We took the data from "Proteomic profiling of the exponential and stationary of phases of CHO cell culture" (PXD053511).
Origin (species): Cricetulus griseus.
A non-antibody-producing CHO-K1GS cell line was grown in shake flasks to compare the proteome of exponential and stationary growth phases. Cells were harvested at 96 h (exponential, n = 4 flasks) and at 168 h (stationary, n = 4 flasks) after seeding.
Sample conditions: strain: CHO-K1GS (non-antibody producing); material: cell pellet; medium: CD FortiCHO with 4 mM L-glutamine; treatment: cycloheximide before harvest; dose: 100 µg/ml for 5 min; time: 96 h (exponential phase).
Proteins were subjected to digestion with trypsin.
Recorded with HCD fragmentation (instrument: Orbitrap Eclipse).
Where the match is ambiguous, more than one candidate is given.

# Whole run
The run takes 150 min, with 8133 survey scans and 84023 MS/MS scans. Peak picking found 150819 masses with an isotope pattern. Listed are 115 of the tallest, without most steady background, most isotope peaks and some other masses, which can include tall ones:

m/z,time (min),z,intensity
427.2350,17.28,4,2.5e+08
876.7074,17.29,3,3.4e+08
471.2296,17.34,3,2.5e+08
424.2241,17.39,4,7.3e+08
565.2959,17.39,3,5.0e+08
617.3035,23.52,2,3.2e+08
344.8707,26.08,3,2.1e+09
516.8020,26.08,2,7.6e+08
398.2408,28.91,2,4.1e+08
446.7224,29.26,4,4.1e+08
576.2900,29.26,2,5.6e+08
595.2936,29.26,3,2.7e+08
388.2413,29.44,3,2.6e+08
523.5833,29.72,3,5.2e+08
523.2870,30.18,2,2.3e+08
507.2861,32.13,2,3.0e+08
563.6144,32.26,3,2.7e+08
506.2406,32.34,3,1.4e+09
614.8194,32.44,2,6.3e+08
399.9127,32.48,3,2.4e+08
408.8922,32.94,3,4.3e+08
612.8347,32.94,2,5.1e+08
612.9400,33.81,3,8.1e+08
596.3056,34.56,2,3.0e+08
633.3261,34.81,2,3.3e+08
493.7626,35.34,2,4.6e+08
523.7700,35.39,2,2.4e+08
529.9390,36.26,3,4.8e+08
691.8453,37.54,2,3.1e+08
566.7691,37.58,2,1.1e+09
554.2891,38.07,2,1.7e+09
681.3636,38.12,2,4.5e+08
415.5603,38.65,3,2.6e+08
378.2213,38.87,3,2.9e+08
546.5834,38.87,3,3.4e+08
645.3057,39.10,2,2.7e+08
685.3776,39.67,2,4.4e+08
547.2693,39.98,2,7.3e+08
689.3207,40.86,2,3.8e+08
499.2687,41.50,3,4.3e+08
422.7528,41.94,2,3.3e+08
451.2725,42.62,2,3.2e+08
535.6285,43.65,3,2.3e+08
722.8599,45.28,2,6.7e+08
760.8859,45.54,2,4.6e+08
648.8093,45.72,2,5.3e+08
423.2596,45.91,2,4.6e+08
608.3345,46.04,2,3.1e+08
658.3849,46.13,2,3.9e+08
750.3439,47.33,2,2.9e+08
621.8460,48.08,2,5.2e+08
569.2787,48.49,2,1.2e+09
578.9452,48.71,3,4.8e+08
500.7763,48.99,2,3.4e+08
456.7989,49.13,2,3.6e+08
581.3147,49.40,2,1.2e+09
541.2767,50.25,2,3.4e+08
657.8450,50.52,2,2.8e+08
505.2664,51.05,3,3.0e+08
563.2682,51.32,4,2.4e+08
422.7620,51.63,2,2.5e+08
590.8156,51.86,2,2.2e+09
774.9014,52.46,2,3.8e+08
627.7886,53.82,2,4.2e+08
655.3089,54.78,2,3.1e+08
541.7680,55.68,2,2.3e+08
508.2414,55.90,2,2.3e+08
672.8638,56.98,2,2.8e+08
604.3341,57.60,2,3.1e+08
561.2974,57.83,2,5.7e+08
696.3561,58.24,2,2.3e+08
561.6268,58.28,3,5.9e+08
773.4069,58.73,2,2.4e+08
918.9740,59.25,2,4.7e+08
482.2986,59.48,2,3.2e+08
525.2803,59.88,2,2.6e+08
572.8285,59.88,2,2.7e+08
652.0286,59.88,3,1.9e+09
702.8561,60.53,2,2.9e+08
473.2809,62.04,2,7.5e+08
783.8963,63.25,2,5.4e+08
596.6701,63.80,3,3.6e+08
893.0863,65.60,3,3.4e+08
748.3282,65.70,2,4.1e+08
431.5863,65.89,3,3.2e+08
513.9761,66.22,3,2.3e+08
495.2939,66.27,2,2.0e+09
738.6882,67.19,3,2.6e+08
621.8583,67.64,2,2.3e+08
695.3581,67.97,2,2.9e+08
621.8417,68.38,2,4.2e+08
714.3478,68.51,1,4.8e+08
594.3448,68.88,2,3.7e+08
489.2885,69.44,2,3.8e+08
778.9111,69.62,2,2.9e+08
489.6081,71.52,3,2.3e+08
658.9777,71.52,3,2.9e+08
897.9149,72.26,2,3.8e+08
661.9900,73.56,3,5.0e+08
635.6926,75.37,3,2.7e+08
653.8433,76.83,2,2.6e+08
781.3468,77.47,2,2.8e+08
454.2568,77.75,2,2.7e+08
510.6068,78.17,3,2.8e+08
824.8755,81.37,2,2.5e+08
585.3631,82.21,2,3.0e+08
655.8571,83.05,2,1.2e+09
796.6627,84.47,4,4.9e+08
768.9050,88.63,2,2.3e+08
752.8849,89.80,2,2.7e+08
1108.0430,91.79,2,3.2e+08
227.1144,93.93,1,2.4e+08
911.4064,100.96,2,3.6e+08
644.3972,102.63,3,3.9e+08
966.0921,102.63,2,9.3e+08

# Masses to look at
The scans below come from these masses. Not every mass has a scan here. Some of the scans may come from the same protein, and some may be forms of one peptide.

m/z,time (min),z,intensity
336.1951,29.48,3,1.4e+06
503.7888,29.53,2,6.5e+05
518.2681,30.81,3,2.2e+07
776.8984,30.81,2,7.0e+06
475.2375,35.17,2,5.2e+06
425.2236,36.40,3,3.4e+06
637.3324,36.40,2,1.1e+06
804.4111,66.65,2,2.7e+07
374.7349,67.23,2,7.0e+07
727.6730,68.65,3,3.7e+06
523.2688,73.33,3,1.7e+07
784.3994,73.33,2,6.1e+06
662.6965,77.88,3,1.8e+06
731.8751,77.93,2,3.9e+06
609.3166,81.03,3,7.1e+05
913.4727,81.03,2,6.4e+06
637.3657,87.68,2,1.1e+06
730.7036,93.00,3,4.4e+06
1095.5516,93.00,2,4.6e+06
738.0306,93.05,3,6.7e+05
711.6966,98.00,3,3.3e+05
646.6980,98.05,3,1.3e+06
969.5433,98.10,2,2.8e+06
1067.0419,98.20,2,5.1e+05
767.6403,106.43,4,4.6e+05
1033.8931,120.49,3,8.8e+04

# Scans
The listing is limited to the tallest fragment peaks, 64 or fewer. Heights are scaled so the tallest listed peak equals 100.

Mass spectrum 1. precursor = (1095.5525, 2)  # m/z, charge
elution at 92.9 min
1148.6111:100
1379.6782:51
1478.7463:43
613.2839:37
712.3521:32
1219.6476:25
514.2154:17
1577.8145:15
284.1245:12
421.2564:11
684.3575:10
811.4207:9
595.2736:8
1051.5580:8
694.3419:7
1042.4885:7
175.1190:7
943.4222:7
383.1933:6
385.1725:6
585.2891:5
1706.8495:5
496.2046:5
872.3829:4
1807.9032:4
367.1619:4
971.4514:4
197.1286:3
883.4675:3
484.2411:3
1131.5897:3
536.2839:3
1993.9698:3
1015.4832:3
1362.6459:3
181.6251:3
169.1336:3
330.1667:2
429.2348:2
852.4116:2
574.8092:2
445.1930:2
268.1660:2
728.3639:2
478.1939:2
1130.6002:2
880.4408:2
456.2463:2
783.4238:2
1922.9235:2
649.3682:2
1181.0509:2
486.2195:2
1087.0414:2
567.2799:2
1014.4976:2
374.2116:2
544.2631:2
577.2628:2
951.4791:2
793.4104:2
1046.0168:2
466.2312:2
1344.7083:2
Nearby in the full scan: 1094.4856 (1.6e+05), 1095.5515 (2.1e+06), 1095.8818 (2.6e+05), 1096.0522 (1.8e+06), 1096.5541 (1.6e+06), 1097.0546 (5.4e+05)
Candidate peptides: {"VPADTEVVC(cam)APPAAYIDFVR": "confident, 99%"}
Protein: Triosephosphate isomerase (A0A8C2N272)
Ion assignments:
169.1336 a2
175.1190 y1
197.1286 b2
268.1660 b3
284.1245 int PAD
330.1667 int TEV
383.1933 b4
385.1725 int PADT
421.2564 y3
429.2348 int TEVV
445.1930 int DTEV
456.2463 a5
466.2312 b5-H2O
484.2411 b5
514.2154 int PADTE
536.2839 y4
574.8092 y10++
585.2891 a6
595.2736 b6-H2O
613.2839 b6
649.3682 y5
684.3575 a7
694.3419 b7-H2O
712.3521 b7
783.4238 a8
793.4104 b8-H2O
811.4207 b8
883.4675 y7
971.4514 b9
1014.4976 a10
1042.4885 b10
1046.0168 y19++
1051.5580 y9
1087.0414 precursor-NH3++
1130.6002 y10-H2O
1131.5897 y10-NH3
1148.6111 y10
1219.6476 y11
1362.6459 y12-NH3
1379.6782 y12
1478.7463 y13
1577.8145 y14
1706.8495 y15
1807.9032 y16
1922.9235 y17
1993.9698 y18

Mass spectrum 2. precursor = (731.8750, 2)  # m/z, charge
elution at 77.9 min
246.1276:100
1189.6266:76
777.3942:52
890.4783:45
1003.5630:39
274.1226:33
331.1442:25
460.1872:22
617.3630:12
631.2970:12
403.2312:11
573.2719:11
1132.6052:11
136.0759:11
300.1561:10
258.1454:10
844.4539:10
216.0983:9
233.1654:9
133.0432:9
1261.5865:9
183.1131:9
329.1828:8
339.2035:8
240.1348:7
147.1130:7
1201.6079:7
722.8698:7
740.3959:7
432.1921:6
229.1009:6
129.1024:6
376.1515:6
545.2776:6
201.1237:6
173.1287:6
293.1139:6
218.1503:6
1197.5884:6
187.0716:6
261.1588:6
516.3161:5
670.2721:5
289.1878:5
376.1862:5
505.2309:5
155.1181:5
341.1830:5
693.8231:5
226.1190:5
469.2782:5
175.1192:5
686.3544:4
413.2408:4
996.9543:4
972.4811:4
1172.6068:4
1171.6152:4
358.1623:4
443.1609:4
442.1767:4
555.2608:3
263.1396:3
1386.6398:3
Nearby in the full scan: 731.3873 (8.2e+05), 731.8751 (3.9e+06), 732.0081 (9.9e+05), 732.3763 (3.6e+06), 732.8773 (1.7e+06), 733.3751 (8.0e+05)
Candidate peptides: {"C(cam)LGELIC(cam)TLNAAK": "confident, 99%"}
Protein: Triosephosphate isomerase (A0A8C2N272)
Ion assignments:
129.1024 y1-H2O
133.0432 a1
147.1130 y1
187.0716 int GE
201.1237 y2-NH3
218.1503 y2
246.1276 a2
274.1226 b2
289.1878 y3
300.1561 int LGE
329.1828 int TLN
331.1442 b3
403.2312 y4
413.2408 int LGEL
432.1921 a4
442.1767 b4-H2O
460.1872 b4
516.3161 y5
545.2776 a5
555.2608 b5-H2O
573.2719 b5
617.3630 y6
686.3544 b6
722.8698 precursor-H2O++
777.3942 y7
890.4783 y8
1003.5630 y9
1132.6052 y10
1171.6152 y11-H2O
1172.6068 y11-NH3
1189.6266 y11

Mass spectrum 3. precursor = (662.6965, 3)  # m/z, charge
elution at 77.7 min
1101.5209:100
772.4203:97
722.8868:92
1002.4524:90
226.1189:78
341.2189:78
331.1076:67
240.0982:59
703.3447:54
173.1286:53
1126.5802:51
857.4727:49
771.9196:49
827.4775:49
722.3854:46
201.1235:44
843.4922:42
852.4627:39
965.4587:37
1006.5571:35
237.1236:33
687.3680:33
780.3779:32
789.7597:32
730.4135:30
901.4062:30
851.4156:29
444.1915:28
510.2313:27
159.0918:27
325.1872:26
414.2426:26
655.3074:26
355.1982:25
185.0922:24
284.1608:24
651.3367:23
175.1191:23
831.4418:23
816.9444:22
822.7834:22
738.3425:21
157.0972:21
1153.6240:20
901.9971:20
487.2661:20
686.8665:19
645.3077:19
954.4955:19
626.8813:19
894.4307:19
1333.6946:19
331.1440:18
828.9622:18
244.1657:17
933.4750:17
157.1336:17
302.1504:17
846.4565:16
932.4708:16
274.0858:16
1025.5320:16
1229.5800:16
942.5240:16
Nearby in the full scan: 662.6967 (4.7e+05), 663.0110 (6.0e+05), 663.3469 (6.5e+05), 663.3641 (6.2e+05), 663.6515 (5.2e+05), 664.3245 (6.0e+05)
Candidate peptides: {"SPVASIVYDLNPNFKPPK": "probable, 90%"}
Protein: Asparagine--tRNA ligase, cytoplasmic (Nars1, A0A8C2NAQ1)
Ion assignments:
157.0972 a2
185.0922 b2
244.1657 y2
284.1608 b3
341.2189 y3
355.1982 b4
414.2426 y7++
827.4775 y7
932.4708 b9
933.4750 b9 isotope
Probably co-isolated: ATFYLNVLEQK, charge 2, m/z 663.36; its peaks: y6 730.4135, y7 843.4922, y8 1006.5571, y9 1153.6240

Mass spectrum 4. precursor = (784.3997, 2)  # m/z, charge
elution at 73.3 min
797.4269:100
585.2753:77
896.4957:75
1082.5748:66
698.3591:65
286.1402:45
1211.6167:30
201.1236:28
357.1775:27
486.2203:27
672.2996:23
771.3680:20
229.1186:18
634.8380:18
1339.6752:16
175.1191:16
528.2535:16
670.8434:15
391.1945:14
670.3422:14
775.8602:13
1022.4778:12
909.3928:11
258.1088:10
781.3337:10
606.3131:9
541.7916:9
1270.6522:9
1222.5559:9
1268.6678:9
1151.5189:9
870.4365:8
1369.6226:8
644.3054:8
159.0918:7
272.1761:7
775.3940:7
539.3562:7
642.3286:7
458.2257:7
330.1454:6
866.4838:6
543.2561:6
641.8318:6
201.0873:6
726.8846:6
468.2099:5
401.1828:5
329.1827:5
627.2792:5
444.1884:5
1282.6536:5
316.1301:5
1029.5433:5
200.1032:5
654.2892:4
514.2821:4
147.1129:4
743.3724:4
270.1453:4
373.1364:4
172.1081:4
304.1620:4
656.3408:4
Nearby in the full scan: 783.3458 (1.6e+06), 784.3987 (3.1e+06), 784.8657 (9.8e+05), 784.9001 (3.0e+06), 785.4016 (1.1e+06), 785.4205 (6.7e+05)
Candidate peptides: {"DLGAEWVVLGHSER": "confident, 99%"}
Protein: Triosephosphate isomerase (A0A8C2N272)
Ion assignments:
159.0918 immonium W
175.1191 y1
201.0873 int AE
201.1236 a2
229.1186 b2
258.1088 int GAE
286.1402 b3
304.1620 y2
316.1301 int EW
329.1827 a4
357.1775 b4
391.1945 y3
444.1884 int GAEW
458.2257 a5
468.2099 b5-H2O
486.2203 b5
528.2535 y4
541.7916 y9++
585.2753 y5
606.3131 y10++
641.8318 y11++
642.3286 y11++ isotope
644.3054 a6
654.2892 b6-H2O
670.3422 y12++
670.8434 y12++ isotope
672.2996 b6
698.3591 y6
726.8846 y13++
743.3724 a7
771.3680 b7
775.3940 precursor-H2O++
797.4269 y7
870.4365 b8
896.4957 y8
1082.5748 y9
1211.6167 y10
1282.6536 y11
1339.6752 y12

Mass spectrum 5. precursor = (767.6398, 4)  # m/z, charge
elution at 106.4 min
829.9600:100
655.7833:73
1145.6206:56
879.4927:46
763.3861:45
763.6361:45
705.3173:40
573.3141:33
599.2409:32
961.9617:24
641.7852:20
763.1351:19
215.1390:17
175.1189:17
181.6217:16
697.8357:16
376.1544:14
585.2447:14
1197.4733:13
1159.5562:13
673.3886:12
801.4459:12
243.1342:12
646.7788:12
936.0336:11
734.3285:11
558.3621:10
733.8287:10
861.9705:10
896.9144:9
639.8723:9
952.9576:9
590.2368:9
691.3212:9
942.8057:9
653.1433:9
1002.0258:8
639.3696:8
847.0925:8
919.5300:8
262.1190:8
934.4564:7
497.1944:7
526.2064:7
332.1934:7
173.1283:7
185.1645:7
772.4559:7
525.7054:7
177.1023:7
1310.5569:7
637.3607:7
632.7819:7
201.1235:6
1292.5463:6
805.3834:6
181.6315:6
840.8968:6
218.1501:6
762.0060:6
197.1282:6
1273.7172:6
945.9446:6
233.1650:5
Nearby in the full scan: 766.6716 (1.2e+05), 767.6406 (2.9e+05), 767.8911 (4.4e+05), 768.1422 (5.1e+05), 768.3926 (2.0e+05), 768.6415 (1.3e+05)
Candidate peptides: {"ELASQPDVDGFLVGGASLKPEFVDIINAK + a calcium ion in place of two protons (+37.947 Da) (site open)": "probable, 90%"}
Protein: Triosephosphate isomerase (A0A8C2N272)
Ion assignments:
201.1235 y2-NH3
215.1390 a2
218.1501 y2
243.1342 b2
332.1934 y3
558.3621 y5
573.3141 y10++
637.3607 y11++
673.3886 y6
763.1351 precursor-H2O++++
763.3861 precursor-NH3++++
763.6361 precursor-NH3++++ isotope
772.4559 y7
801.4459 y15++
829.9600 y16++
847.0925 y24+++
879.4927 y17++
919.5300 y8
936.0336 y18++
952.9576 b19-H2O++
961.9617 b19++
1145.6206 y10
1197.4733 b11
1273.7172 y11
1292.5463 b12-H2O
1310.5569 b12

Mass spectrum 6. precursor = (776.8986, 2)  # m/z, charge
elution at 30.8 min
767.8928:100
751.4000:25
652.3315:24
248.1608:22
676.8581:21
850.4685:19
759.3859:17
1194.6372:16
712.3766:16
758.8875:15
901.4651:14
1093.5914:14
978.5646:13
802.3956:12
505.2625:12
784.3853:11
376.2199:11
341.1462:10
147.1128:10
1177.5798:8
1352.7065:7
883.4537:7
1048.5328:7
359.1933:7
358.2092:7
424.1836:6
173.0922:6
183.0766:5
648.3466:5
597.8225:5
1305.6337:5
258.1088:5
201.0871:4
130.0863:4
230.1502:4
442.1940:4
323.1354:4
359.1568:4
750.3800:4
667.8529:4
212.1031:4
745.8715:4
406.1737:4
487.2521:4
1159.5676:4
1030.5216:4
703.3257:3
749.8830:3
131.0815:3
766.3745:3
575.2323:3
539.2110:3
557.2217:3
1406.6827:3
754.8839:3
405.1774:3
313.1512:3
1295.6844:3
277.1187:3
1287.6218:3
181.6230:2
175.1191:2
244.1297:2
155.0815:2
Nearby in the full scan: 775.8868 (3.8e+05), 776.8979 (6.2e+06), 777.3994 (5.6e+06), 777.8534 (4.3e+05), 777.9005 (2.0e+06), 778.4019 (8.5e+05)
Candidate peptides: {"EAGTTDKVVFEQTK": "confident, 99%"}
Protein: Triosephosphate isomerase (A0A8C2N272)
Ion assignments:
130.0863 y1-NH3
147.1128 y1
173.0922 a2
183.0766 b2-H2O
201.0871 b2
230.1502 y2-H2O
244.1297 int DK
248.1608 y2
258.1088 b3
277.1187 int FE
341.1462 b4-H2O
358.2092 y3-H2O
359.1568 b4
359.1933 y3-NH3
376.2199 y3
405.1774 int FEQ
442.1940 b5-H2O
487.2521 y4-H2O
505.2625 y4
557.2217 b6-H2O
575.2323 b6
597.8225 y10++
648.3466 y11++
652.3315 y5
667.8529 y12-H2O++
676.8581 y12++
703.3257 b7
712.3766 y13++
751.4000 y6
767.8928 precursor-H2O++
784.3853 b8-H2O
802.3956 b8
850.4685 y7
883.4537 b9-H2O
901.4651 b9
978.5646 y8
1030.5216 b10-H2O
1048.5328 b10
1093.5914 y9
1159.5676 b11-H2O
1177.5798 b11
1194.6372 y10
1287.6218 b12-H2O
1295.6844 y11
1305.6337 b12
1352.7065 y12
1406.6827 b13

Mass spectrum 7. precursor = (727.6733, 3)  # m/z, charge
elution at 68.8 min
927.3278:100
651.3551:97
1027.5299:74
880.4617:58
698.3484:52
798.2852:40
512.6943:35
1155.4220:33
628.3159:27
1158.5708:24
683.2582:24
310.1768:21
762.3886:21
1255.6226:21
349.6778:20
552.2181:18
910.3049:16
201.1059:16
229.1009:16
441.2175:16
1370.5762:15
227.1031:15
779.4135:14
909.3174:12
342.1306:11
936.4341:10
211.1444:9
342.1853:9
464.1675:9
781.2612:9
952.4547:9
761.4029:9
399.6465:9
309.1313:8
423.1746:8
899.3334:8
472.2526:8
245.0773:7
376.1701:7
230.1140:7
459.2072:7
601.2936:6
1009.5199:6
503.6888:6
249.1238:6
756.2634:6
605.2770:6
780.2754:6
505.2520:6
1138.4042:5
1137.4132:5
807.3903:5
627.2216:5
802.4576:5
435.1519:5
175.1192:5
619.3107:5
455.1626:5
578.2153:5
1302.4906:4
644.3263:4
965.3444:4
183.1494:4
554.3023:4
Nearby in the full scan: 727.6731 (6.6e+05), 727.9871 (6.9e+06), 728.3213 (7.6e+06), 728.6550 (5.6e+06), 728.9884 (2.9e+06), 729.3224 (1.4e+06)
Candidate peptides: {"KEDGTLYEFGDDIPEAPER": "probable, 90%"}
Protein: Asparagine--tRNA ligase, cytoplasmic (Nars1, A0A8C2NAQ1)
Ion assignments:
175.1192 y1
349.6778 y6++
472.2526 y4
601.2936 y5
644.3263 b6
698.3484 y6
807.3903 b7
936.4341 b8
1370.5762 b12

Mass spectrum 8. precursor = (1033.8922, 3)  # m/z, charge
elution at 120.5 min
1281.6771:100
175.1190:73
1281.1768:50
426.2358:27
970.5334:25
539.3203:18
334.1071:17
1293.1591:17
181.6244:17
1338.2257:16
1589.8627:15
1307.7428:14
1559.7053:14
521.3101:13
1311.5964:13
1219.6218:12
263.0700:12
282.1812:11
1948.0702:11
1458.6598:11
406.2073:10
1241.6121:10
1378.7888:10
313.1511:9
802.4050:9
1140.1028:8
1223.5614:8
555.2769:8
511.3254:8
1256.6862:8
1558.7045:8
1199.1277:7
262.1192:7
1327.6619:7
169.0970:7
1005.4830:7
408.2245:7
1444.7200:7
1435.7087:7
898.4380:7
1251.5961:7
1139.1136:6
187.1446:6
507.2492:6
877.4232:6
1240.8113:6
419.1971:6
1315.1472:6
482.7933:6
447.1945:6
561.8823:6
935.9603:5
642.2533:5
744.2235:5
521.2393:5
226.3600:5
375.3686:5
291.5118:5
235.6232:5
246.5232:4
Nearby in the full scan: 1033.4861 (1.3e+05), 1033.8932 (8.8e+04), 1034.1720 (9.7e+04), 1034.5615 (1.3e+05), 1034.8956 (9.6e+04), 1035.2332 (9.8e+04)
Candidate peptides: {"GSPALLPSTPTMPLFPHVLDLLAPLDGSSR": "probable, 90%"}
Protein: Zinc finger CCCH domain-containing protein 7B isoform X2 (Zc3h7b, A0A9J7FI15)
Ion assignments:
175.1190 y1
282.1812 int PAL
313.1511 b4
406.2073 y4
408.2245 b5-H2O
426.2358 b5
511.3254 a6
521.3101 b6-H2O
539.3203 b6
802.4050 y8
1256.6862 y12
1281.1768 y24++
1281.6771 y24++ isotope
1589.8627 y15

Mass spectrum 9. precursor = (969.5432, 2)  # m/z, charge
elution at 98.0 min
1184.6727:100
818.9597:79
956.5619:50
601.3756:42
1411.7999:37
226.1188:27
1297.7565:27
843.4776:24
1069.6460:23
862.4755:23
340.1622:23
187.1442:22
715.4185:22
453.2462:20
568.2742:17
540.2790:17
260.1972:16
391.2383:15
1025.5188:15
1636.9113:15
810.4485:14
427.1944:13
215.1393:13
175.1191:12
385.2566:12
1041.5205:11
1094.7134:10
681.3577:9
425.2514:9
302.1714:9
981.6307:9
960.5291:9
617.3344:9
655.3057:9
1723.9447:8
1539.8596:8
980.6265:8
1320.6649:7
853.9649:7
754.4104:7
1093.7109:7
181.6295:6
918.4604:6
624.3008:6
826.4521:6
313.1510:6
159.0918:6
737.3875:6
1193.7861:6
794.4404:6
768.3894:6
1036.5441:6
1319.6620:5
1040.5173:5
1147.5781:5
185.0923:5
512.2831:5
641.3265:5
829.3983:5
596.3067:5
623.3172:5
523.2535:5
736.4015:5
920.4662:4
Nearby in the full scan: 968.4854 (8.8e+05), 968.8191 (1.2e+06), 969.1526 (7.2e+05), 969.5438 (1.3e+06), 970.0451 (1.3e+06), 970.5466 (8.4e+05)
Candidate peptides: {"TISPQNIDILQNPLMIK": "confident, 99%"}
Protein: Alpha-galactosidase (Naga, G3I0F7)
Ion assignments:
185.0923 int SP
187.1442 a2
215.1393 b2
226.1188 int PQ
260.1972 y2
302.1714 b3
313.1510 int SPQ
340.1622 int PQN
391.2383 y3
427.1944 int SPQN
453.2462 int PQNI
568.2742 int PQNID
601.3756 y5
623.3172 b6-H2O
624.3008 b6-NH3
641.3265 b6
681.3577 int PQNIDI
715.4185 y6
736.4015 b7-H2O
737.3875 b7-NH3
754.4104 b7
810.4485 y14-NH3++
818.9597 y14++
826.4521 y7-NH3
843.4776 y7
853.9649 y15-NH3++
862.4755 y15++
956.5619 y8
960.5291 precursor-H2O++
1069.6460 y9
1184.6727 y10
1297.7565 y11
1411.7999 y12
1539.8596 y13
1636.9113 y14
1723.9447 y15

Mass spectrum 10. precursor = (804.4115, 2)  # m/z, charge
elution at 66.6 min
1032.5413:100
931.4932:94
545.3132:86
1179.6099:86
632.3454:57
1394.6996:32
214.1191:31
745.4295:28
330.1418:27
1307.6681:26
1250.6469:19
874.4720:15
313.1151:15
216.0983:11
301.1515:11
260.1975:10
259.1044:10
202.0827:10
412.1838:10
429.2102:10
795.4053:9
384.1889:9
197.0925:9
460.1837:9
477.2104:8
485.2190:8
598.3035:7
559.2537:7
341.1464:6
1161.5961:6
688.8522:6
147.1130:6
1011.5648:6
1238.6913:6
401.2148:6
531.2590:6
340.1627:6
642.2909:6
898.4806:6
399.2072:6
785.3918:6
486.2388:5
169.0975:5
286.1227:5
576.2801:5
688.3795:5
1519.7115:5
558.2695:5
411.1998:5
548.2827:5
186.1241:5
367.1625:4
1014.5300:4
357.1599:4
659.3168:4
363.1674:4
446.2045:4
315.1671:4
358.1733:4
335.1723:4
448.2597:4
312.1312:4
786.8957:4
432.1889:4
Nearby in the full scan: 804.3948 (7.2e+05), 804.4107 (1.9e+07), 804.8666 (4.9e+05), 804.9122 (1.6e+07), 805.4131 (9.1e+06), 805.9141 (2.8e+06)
Candidate peptides: {"VNSGAFTGEISPGMIK": "confident, 98%"}
Protein: Triosephosphate isomerase (A0A8C2N272)
Ion assignments:
147.1130 y1
186.1241 a2
197.0925 b2-NH3
202.0827 int NS
214.1191 b2
216.0983 int SGA
259.1044 int NSG
260.1975 y2
286.1227 int PGM
301.1515 b3
330.1418 int NSGA
340.1627 b4-H2O
341.1464 b4-NH3
358.1733 b4
363.1674 int SGAF
399.2072 int PGMI
401.2148 a5
411.1998 b5-H2O
412.1838 b5-NH3
429.2102 b5
448.2597 y4
545.3132 y5
548.2827 a6
558.2695 b6-H2O
559.2537 b6-NH3
576.2801 b6
632.3454 y6
659.3168 b7-H2O
688.8522 y14-H2O++
745.4295 y7
795.4053 precursor-H2O++
874.4720 y8
931.4932 y9
1014.5300 y10-H2O
1032.5413 y10
1161.5961 y11-H2O
1179.6099 y11
1250.6469 y12
1307.6681 y13
1394.6996 y14

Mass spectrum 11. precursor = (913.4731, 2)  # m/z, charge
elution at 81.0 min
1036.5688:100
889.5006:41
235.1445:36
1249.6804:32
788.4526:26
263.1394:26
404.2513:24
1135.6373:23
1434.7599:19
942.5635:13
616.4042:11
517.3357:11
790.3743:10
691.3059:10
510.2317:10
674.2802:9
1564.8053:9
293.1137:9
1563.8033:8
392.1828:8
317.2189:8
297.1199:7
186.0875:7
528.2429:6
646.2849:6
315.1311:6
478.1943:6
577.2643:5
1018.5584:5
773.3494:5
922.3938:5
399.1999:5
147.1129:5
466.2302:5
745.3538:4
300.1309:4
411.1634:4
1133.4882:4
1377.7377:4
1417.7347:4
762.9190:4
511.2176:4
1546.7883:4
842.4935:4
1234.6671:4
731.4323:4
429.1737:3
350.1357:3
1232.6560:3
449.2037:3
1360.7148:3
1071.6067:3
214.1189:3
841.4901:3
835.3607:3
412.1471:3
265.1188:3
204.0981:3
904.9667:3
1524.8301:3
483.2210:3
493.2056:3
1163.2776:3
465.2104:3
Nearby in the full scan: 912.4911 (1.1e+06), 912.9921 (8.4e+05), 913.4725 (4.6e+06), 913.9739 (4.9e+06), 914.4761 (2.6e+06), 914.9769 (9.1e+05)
Candidate peptides: {"VYEGQNVFTGDVISGLK": "confident, 99%"}
Protein: Alpha-galactosidase (Naga, G3I0F7)
Ion assignments:
147.1129 y1
186.0875 int GQ
214.1189 int NV
235.1445 a2
263.1394 b2
265.1188 int YE-CO
293.1137 int YE
297.1199 int EGQ-H2O
300.1309 int GQN
315.1311 int EGQ
317.2189 y3
350.1357 int YEG
392.1828 b3
399.1999 int GQNV
404.2513 y4
429.1737 int EGQN
449.2037 b4
478.1943 int YEGQ
517.3357 y5
577.2643 b5
616.4042 y6
674.2802 b6-NH3
691.3059 b6
731.4323 y7
773.3494 b7-NH3
788.4526 y8
790.3743 b7
889.5006 y9
904.9667 precursor-NH3++
1018.5584 y10-H2O
1036.5688 y10
1135.6373 y11
1232.6560 y12-NH3
1249.6804 y12
1360.7148 y13-NH3
1377.7377 y13
1417.7347 y14-NH3
1434.7599 y14
1546.7883 y15-NH3
1563.8033 y15
1564.8053 y15 isotope

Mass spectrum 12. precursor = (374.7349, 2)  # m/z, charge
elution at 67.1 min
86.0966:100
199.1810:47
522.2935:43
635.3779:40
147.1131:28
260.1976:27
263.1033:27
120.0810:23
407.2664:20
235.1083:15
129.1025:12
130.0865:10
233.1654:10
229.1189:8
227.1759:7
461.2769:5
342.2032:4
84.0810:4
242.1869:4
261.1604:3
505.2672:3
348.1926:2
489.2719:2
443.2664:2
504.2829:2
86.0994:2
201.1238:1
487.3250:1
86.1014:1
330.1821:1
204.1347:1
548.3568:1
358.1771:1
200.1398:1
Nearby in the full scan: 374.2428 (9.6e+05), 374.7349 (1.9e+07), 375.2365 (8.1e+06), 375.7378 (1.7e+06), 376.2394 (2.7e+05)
Candidate peptides: no peptide assigned

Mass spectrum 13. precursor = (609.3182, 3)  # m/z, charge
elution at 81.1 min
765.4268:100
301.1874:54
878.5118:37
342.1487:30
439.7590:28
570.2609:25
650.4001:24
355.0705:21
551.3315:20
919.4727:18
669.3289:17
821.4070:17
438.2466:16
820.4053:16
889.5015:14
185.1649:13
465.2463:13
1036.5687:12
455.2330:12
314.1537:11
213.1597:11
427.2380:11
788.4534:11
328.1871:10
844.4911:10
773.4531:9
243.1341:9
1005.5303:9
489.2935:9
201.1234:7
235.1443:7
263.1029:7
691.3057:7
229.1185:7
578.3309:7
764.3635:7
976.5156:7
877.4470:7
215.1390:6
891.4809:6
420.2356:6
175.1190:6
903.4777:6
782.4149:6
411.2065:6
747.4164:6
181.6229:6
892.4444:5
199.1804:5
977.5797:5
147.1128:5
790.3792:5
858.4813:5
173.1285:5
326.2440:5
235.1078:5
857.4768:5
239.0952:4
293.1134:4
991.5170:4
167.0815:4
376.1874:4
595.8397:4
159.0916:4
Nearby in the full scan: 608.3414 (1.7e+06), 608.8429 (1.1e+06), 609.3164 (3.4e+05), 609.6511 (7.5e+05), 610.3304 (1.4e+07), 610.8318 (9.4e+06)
The same neutral mass as scan 11, in a different charge state and at about the same time. The peaks in common include that scan's b6, b7, y1, y8, y9 and y10.
Candidate peptides: {"VYEGQNVFTGDVISGLK": "probable, 90%"}
Protein: Alpha-galactosidase (Naga, G3I0F7)
Ion assignments:
147.1128 y1
235.1443 a2
691.3057 b6
788.4534 y8
790.3792 b7
889.5015 y9
1036.5687 y10

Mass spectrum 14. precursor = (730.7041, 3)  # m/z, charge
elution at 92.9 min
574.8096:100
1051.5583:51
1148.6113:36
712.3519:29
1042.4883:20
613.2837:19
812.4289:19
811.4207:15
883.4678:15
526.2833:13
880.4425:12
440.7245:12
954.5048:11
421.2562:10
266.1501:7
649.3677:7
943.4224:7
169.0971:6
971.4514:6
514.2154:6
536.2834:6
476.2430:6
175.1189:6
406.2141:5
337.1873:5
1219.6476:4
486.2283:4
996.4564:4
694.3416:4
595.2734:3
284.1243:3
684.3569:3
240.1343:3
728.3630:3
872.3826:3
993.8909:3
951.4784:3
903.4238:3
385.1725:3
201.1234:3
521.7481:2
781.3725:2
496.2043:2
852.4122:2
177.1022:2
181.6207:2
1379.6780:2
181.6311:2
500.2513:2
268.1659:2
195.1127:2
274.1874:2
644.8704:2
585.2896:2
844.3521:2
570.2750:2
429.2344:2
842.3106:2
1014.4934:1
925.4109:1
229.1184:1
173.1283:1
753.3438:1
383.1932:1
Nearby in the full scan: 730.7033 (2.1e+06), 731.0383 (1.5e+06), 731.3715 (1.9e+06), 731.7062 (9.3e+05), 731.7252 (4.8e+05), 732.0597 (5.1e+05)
The same neutral mass as scan 1, at another charge and at about the same time. Shared peaks include scan 1's y4, y5, y7, y9, y10, y10++, y11 and y12.
Candidate peptides: {"VPADTEVVC(cam)APPAAYIDFVR": "confident, 98%"}
Protein: Triosephosphate isomerase (A0A8C2N272)
Ion assignments:
169.0971 int PA
175.1189 y1
195.1127 int PP
201.1234 int EV-CO
229.1184 int EV
240.1343 int PAA
266.1501 int APP
268.1659 b3
274.1874 y2
284.1243 int PAD
337.1873 int APPA
383.1932 b4
385.1725 int PADT
421.2562 y3
429.2344 int TEVV
500.2513 int PPAAY
514.2154 int PADTE
526.2833 y9++
536.2834 y4
574.8096 y10++
585.2896 a6
595.2734 b6-H2O
613.2837 b6
649.3677 y5
684.3569 a7
694.3416 b7-H2O
712.3519 b7
811.4207 b8
812.4289 y6
883.4678 y7
954.5048 y8
971.4514 b9
1014.4934 a10
1042.4883 b10
1051.5583 y9
1148.6113 y10
1219.6476 y11
1379.6780 y12

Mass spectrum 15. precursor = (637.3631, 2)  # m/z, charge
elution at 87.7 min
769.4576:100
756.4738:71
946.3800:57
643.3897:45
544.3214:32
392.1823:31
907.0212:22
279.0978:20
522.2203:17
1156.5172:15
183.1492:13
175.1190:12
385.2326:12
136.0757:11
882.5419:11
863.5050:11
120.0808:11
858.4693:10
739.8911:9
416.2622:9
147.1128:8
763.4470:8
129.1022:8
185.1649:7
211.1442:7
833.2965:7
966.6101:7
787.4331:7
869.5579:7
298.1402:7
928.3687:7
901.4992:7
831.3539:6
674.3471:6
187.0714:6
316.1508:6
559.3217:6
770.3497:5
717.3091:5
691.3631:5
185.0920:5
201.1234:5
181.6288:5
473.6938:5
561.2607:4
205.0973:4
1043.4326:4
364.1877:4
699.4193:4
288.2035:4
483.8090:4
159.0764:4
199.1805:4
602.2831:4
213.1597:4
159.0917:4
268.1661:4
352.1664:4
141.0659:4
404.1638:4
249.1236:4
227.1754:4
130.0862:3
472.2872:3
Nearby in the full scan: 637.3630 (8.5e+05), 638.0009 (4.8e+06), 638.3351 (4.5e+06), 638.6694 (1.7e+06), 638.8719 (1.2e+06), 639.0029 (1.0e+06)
Candidate peptides: {"YDILPLSPLSR": "confident, 99%"}
Protein: CTD nuclear envelope phosphatase 1 (Ctdnep1, A0A9J7JYW1)
Ion assignments:
136.0757 immonium Y
175.1190 y1
279.0978 b2
364.1877 a3
385.2326 y7++
392.1823 b3
472.2872 y4
559.3217 y5
769.4576 y7
882.5419 y8

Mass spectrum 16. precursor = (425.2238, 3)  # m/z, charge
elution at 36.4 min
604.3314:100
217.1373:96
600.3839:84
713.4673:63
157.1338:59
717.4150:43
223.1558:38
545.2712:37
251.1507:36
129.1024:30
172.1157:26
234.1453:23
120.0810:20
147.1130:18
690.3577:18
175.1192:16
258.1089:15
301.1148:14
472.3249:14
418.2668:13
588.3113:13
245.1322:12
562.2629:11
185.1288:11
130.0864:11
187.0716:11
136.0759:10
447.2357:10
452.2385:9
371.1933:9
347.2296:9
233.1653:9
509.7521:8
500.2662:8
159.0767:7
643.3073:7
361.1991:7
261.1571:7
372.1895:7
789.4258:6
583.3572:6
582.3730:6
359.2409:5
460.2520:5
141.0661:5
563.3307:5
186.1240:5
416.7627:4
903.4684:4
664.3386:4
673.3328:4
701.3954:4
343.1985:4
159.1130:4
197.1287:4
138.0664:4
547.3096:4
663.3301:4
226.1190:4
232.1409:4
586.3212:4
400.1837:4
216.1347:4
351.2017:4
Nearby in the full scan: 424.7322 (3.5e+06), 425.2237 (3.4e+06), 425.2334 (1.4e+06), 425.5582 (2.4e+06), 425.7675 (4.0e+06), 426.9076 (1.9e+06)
Candidate peptides: {"AIADNVKDWNK": "confident, 99%"}
Protein: Triosephosphate isomerase (A0A8C2N272)
Ion assignments:
129.1024 y1-H2O
130.0864 y1-NH3
147.1130 y1
157.1338 a2
185.1288 b2
261.1571 y2
301.1148 int ADN
343.1985 a4
371.1933 b4
400.1837 int ADNV
447.2357 y3
452.2385 y7++
509.7521 y8++
545.2712 y9++
562.2629 y4
673.3328 y5-NH3
690.3577 y5
789.4258 y6
903.4684 y7
Probably co-isolated: MLGEALSK, charge 2, m/z 424.73; its peaks: y2 234.1453, b2 245.1322, y3 347.2296, y4 418.2668, y5 547.3096, y6 604.3314, y7 717.4150

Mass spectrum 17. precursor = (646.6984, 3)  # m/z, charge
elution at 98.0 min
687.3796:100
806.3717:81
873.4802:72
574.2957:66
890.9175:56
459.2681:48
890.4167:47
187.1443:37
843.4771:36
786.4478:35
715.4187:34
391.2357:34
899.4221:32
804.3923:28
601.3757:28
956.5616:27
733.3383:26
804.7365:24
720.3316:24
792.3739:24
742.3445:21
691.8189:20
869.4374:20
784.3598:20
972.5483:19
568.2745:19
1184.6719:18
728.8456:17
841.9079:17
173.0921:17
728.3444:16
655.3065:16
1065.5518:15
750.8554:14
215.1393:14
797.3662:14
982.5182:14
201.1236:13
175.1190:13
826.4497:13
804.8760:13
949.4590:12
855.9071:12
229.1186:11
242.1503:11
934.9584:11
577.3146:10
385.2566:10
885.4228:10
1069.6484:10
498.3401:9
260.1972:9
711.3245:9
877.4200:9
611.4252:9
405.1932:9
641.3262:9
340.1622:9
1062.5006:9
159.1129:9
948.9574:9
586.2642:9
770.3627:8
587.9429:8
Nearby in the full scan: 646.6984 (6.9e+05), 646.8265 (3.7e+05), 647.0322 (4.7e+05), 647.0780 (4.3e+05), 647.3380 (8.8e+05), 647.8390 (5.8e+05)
The same neutral mass as scan 9, in a different charge state and at about the same time. Recurring here: that scan's y2, y3, y5, y6, y7, y8, y9 and y10.
Candidate peptides: {"TISPQNIDILQNPLMIK": "confident, 99%"}
Protein: Alpha-galactosidase (Naga, G3I0F7)
Ion assignments:
187.1443 a2
215.1393 b2
260.1972 y2
340.1622 int PQN
391.2357 y3
568.2745 int PQNID
601.3757 y5
641.3262 b6
715.4187 y6
826.4497 y7-NH3
843.4771 y7
869.4374 b8
956.5616 y8
982.5182 b9
1069.6484 y9
1184.6719 y10

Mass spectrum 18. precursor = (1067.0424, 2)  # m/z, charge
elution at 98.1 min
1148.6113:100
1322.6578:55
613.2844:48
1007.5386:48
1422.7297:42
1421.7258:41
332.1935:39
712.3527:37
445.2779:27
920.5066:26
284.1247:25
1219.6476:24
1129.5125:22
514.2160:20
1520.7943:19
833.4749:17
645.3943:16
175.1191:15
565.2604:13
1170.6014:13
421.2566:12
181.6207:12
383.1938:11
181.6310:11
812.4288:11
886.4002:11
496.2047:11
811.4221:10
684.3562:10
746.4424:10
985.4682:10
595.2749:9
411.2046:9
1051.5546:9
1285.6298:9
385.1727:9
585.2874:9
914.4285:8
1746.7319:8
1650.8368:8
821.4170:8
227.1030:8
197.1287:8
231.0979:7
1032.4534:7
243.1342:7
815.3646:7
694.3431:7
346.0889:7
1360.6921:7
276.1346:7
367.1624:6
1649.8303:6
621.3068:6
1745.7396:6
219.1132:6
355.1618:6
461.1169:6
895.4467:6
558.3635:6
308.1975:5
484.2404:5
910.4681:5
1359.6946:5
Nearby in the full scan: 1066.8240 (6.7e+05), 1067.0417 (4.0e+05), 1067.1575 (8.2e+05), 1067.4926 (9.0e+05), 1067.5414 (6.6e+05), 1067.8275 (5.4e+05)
Relative to scan 1, the neutral mass is about 57.02 Da lighter. Shared peaks include that scan's b6, b7, b8, y1, y3, y9, y10 and y11. Moved by the same mass: scan 1's b9 to 914.4285, b10 to 985.4682, y12 to 1322.6578, y13 to 1421.7258, y14 to 1520.7943.
Candidate peptides: {"VPADTEVVCAPPAAYIDFVR": "confident, 99%"}
Protein: Triosephosphate isomerase (A0A8C2N272)
Ion assignments:
175.1191 y1
197.1287 b2
231.0979 int TE
284.1247 int PAD
383.1938 b4
385.1727 int PADT
421.2566 y3
484.2404 b5
514.2160 int PADTE
585.2874 a6
595.2749 b6-H2O
613.2844 b6
684.3562 a7
694.3431 b7-H2O
712.3527 b7
811.4221 b8
812.4288 y6
914.4285 b9
985.4682 b10
1051.5546 y9
1148.6113 y10
1219.6476 y11
1322.6578 y12
1421.7258 y13
1422.7297 y13 isotope
1520.7943 y14
1649.8303 y15
1650.8368 y15 isotope

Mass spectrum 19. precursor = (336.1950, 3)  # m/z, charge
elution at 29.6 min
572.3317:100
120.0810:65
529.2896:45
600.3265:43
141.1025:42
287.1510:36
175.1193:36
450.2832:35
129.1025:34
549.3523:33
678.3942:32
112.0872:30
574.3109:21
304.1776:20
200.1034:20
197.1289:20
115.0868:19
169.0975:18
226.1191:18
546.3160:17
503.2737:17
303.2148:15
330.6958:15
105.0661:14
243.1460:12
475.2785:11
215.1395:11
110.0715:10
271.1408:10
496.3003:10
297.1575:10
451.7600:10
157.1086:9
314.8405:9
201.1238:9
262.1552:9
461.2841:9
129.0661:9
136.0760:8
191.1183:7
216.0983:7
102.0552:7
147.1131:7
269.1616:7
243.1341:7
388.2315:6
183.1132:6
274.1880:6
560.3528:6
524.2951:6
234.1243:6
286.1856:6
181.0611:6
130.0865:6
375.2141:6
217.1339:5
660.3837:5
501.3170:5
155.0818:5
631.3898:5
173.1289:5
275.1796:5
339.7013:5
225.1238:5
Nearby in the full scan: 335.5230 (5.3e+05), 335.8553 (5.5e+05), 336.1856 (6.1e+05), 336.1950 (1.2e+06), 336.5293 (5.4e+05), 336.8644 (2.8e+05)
Candidate peptides: {"SQIEVFKR": "confident, 99%"}
Protein: Alpha-galactosidase (Naga, G3I0F7)
Ion assignments:
102.0552 immonium E
112.0872 immonium R-NH3
120.0810 immonium F
157.1086 y1-H2O
175.1193 y1
216.0983 b2
217.1339 y3-NH3++
275.1796 y4++
286.1856 y2-NH3
303.2148 y2
330.6958 y5-H2O++
339.7013 y5++
450.2832 y3
451.7600 y7-NH3++
549.3523 y4
660.3837 y5-H2O
678.3942 y5

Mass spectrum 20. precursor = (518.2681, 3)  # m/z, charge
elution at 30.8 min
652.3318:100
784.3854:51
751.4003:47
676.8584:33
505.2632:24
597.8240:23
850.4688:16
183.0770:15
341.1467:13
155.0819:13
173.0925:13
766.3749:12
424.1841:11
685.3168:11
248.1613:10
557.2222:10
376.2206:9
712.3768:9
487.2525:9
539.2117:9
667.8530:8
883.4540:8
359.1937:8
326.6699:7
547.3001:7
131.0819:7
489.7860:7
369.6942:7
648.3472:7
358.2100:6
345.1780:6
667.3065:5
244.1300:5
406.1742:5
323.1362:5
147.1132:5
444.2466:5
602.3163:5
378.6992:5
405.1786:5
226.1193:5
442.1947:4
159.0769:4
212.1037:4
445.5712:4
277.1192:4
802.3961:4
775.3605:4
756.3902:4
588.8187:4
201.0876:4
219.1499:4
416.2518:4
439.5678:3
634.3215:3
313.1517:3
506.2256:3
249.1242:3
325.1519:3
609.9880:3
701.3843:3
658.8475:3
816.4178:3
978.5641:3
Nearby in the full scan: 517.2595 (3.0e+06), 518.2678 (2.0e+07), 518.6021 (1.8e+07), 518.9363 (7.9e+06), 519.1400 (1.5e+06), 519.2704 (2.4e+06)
Same neutral mass as scan 6, at another charge and at about the same time. Shared peaks include that scan's y5, y6, y7, y8, y10++, y11++, y12++ and y13++.
Candidate peptides: {"EAGTTDKVVFEQTK": "confident, 99%"}
Protein: Triosephosphate isomerase (A0A8C2N272)
Ion assignments:
131.0819 int GT-CO
147.1132 y1
159.0769 int GT
173.0925 a2
183.0770 b2-H2O
201.0876 b2
244.1300 y4-H2O++
248.1613 y2
249.1242 int FE-CO
277.1192 int FE
326.6699 y5++
341.1467 b4-H2O
345.1780 int TDK
358.2100 y3-H2O
359.1937 y3-NH3
376.2206 y3
405.1786 int FEQ
442.1947 b5-H2O
444.2466 int TDKV
487.2525 y4-H2O
489.7860 y8++
505.2632 y4
506.2256 int FEQT
547.3001 y9++
557.2222 b6-H2O
588.8187 y10-H2O++
597.8240 y10++
634.3215 y5-H2O
648.3472 y11++
652.3318 y5
667.8530 y12-H2O++
676.8584 y12++
685.3168 b7-H2O
712.3768 y13++
751.4003 y6
784.3854 b8-H2O
802.3961 b8
850.4688 y7
883.4540 b9-H2O
978.5641 y8

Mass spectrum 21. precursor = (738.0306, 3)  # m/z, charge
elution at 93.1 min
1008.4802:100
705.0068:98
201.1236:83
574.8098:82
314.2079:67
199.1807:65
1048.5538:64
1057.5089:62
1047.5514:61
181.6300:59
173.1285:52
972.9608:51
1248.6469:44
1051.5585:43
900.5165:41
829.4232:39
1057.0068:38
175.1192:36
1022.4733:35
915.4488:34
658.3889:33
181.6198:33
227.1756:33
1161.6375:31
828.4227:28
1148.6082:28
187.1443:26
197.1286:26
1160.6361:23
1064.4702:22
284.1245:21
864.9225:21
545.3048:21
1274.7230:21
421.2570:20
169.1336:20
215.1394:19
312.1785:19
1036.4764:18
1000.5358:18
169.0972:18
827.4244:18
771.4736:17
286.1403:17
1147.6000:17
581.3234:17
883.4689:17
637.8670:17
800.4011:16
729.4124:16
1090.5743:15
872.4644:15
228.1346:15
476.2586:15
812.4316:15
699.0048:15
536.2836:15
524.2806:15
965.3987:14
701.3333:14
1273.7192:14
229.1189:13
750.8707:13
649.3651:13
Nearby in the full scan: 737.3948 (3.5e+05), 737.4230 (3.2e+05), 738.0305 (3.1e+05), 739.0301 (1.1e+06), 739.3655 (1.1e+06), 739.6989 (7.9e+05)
Candidate peptides: no confident match

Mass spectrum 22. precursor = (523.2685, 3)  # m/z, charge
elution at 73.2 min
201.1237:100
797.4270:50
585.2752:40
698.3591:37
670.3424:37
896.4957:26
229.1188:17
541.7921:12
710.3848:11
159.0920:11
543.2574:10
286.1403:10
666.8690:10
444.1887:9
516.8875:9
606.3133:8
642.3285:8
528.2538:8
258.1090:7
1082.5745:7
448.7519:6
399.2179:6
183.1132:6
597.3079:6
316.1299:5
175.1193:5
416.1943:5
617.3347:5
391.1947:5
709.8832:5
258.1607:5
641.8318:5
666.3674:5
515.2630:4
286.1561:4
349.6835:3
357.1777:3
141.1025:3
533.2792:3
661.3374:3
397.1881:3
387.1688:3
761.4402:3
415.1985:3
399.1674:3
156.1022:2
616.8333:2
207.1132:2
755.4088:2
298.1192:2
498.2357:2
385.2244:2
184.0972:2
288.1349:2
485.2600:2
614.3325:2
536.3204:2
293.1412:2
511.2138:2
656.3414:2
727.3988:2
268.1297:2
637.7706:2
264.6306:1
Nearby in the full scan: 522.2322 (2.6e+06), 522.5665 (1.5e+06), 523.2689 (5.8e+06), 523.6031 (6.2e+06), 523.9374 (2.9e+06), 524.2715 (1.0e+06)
The same neutral mass as scan 4, at another charge and at about the same time. The peaks in common include that scan's y6, y7, y8, y9, y9++, y10++, y11++ and y12++.
Candidate peptides: {"DLGAEWVVLGHSER": "confident, 99%"}
Protein: Triosephosphate isomerase (A0A8C2N272)
Ion assignments:
159.0920 immonium W
175.1193 y1
201.1237 a2
229.1188 b2
258.1090 int GAE
258.1607 int WV-CO
264.6306 y4++
268.1297 b3-H2O
286.1403 b3
286.1561 int WV
288.1349 int EW-CO
293.1412 y5++
298.1192 int EW-H2O
316.1299 int EW
349.6835 y6++
357.1777 b4
385.2244 int WVV
387.1688 int AEW
391.1947 y3
397.1881 int EWV-H2O
399.2179 y7++
415.1985 int EWV
444.1887 int GAEW
448.7519 y8++
528.2538 y4
533.2792 y9-NH3++
541.7921 y9++
585.2752 y5
597.3079 y10-H2O++
606.3133 y10++
641.8318 y11++
661.3374 y12-H2O++
670.3424 y12++
698.3591 y6
797.4270 y7
896.4957 y8
1082.5745 y9

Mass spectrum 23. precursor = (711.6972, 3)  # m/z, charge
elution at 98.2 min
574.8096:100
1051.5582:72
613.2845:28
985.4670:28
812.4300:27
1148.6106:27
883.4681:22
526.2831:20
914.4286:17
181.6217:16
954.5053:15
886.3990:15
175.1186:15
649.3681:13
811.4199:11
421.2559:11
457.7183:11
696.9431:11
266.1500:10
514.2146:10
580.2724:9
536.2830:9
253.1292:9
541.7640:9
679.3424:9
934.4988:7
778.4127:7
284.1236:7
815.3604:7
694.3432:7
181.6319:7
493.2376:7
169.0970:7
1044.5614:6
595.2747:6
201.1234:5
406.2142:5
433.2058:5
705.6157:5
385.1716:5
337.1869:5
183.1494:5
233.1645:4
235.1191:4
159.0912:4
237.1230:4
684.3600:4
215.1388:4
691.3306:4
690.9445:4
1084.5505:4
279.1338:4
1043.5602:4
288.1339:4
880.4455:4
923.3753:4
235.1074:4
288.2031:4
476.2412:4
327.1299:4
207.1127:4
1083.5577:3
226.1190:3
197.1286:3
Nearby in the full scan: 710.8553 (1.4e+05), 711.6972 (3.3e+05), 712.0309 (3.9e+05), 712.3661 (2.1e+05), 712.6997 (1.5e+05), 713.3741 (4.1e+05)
Same neutral mass as scan 18, at another charge and at about the same time. Recurring here: scan 18's b8, b9, b10, y1, y3, y6, y9 and y10.
Candidate peptides: {"VPADTEVVCAPPAAYIDFVR": "confident, 99%"}
Protein: Triosephosphate isomerase (A0A8C2N272)
Ion assignments:
169.0970 int PA
175.1186 y1
197.1286 b2
207.1127 int AY-CO
235.1074 int AY
266.1500 int APP
284.1236 int PAD
337.1869 int APPA
385.1716 int PADT
421.2559 y3
514.2146 int PADTE
526.2831 y9++
536.2830 y4
574.8096 y10++
595.2747 b6-H2O
613.2845 b6
649.3681 y5
694.3432 b7-H2O
811.4199 b8
812.4300 y6
883.4681 y7
914.4286 b9
954.5053 y8
985.4670 b10
1051.5582 y9
1148.6106 y10

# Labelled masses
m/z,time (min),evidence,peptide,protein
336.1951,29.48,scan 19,SQIEVFKR,Naga
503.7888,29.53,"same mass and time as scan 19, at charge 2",SQIEVFKR,Naga
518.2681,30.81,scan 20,EAGTTDKVVFEQTK,Triosephosphate isomerase (A0A8C2N272)
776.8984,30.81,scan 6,EAGTTDKVVFEQTK,Triosephosphate isomerase (A0A8C2N272)
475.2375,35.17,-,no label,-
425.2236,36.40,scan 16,AIADNVKDWNK,Triosephosphate isomerase (A0A8C2N272)
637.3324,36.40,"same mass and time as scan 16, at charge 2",AIADNVKDWNK,Triosephosphate isomerase (A0A8C2N272)
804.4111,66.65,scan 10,VNSGAFTGEISPGMIK,Triosephosphate isomerase (A0A8C2N272)
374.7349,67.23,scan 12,no label,-
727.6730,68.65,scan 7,KEDGTLYEFGDDIPEAPER,Nars1
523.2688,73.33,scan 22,DLGAEWVVLGHSER,Triosephosphate isomerase (A0A8C2N272)
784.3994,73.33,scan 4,DLGAEWVVLGHSER,Triosephosphate isomerase (A0A8C2N272)
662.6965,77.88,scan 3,SPVASIVYDLNPNFKPPK,Nars1
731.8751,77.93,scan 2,C(cam)LGELIC(cam)TLNAAK,Triosephosphate isomerase (A0A8C2N272)
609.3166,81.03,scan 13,VYEGQNVFTGDVISGLK,Naga
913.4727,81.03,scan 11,VYEGQNVFTGDVISGLK,Naga
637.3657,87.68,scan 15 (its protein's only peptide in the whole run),YDILPLSPLSR,Ctdnep1 (rests on one peptide)
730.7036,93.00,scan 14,VPADTEVVC(cam)APPAAYIDFVR,Triosephosphate isomerase (A0A8C2N272)
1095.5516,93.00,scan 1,VPADTEVVC(cam)APPAAYIDFVR,Triosephosphate isomerase (A0A8C2N272)
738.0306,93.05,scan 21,no label,-
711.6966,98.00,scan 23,VPADTEVVCAPPAAYIDFVR,Triosephosphate isomerase (A0A8C2N272)
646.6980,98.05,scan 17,TISPQNIDILQNPLMIK,Naga
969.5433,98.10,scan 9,TISPQNIDILQNPLMIK,Naga
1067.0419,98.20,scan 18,VPADTEVVCAPPAAYIDFVR,Triosephosphate isomerase (A0A8C2N272)
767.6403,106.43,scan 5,ELASQPDVDGFLVGGASLKPEFVDIINAK + a calcium ion in place of two protons (+37.947 Da) (site open),Triosephosphate isomerase (A0A8C2N272)
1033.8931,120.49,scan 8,GSPALLPSTPTMPLFPHVLDLLAPLDGSSR,Zc3h7b

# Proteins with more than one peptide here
- Scans 1, 2, 4, 5, 6, 10, 14, 16, 18, 20, 22 and 23: 7 peptides of Triosephosphate isomerase (A0A8C2N272). These scans cover residues 58-90, 107-136, 173-197 and 257-285 of its 286 residues.
- Scans 3 and 7: 2 peptides of Asparagine--tRNA ligase, cytoplasmic (Nars1, A0A8C2NAQ1). These scans cover residues 379-396 and 418-436 of its 559 residues.
- Scans 9, 11, 13, 17 and 19: 3 peptides of Alpha-galactosidase (Naga, G3I0F7). These scans cover residues 288-304, 322-329 and 365-381 of its 415 residues.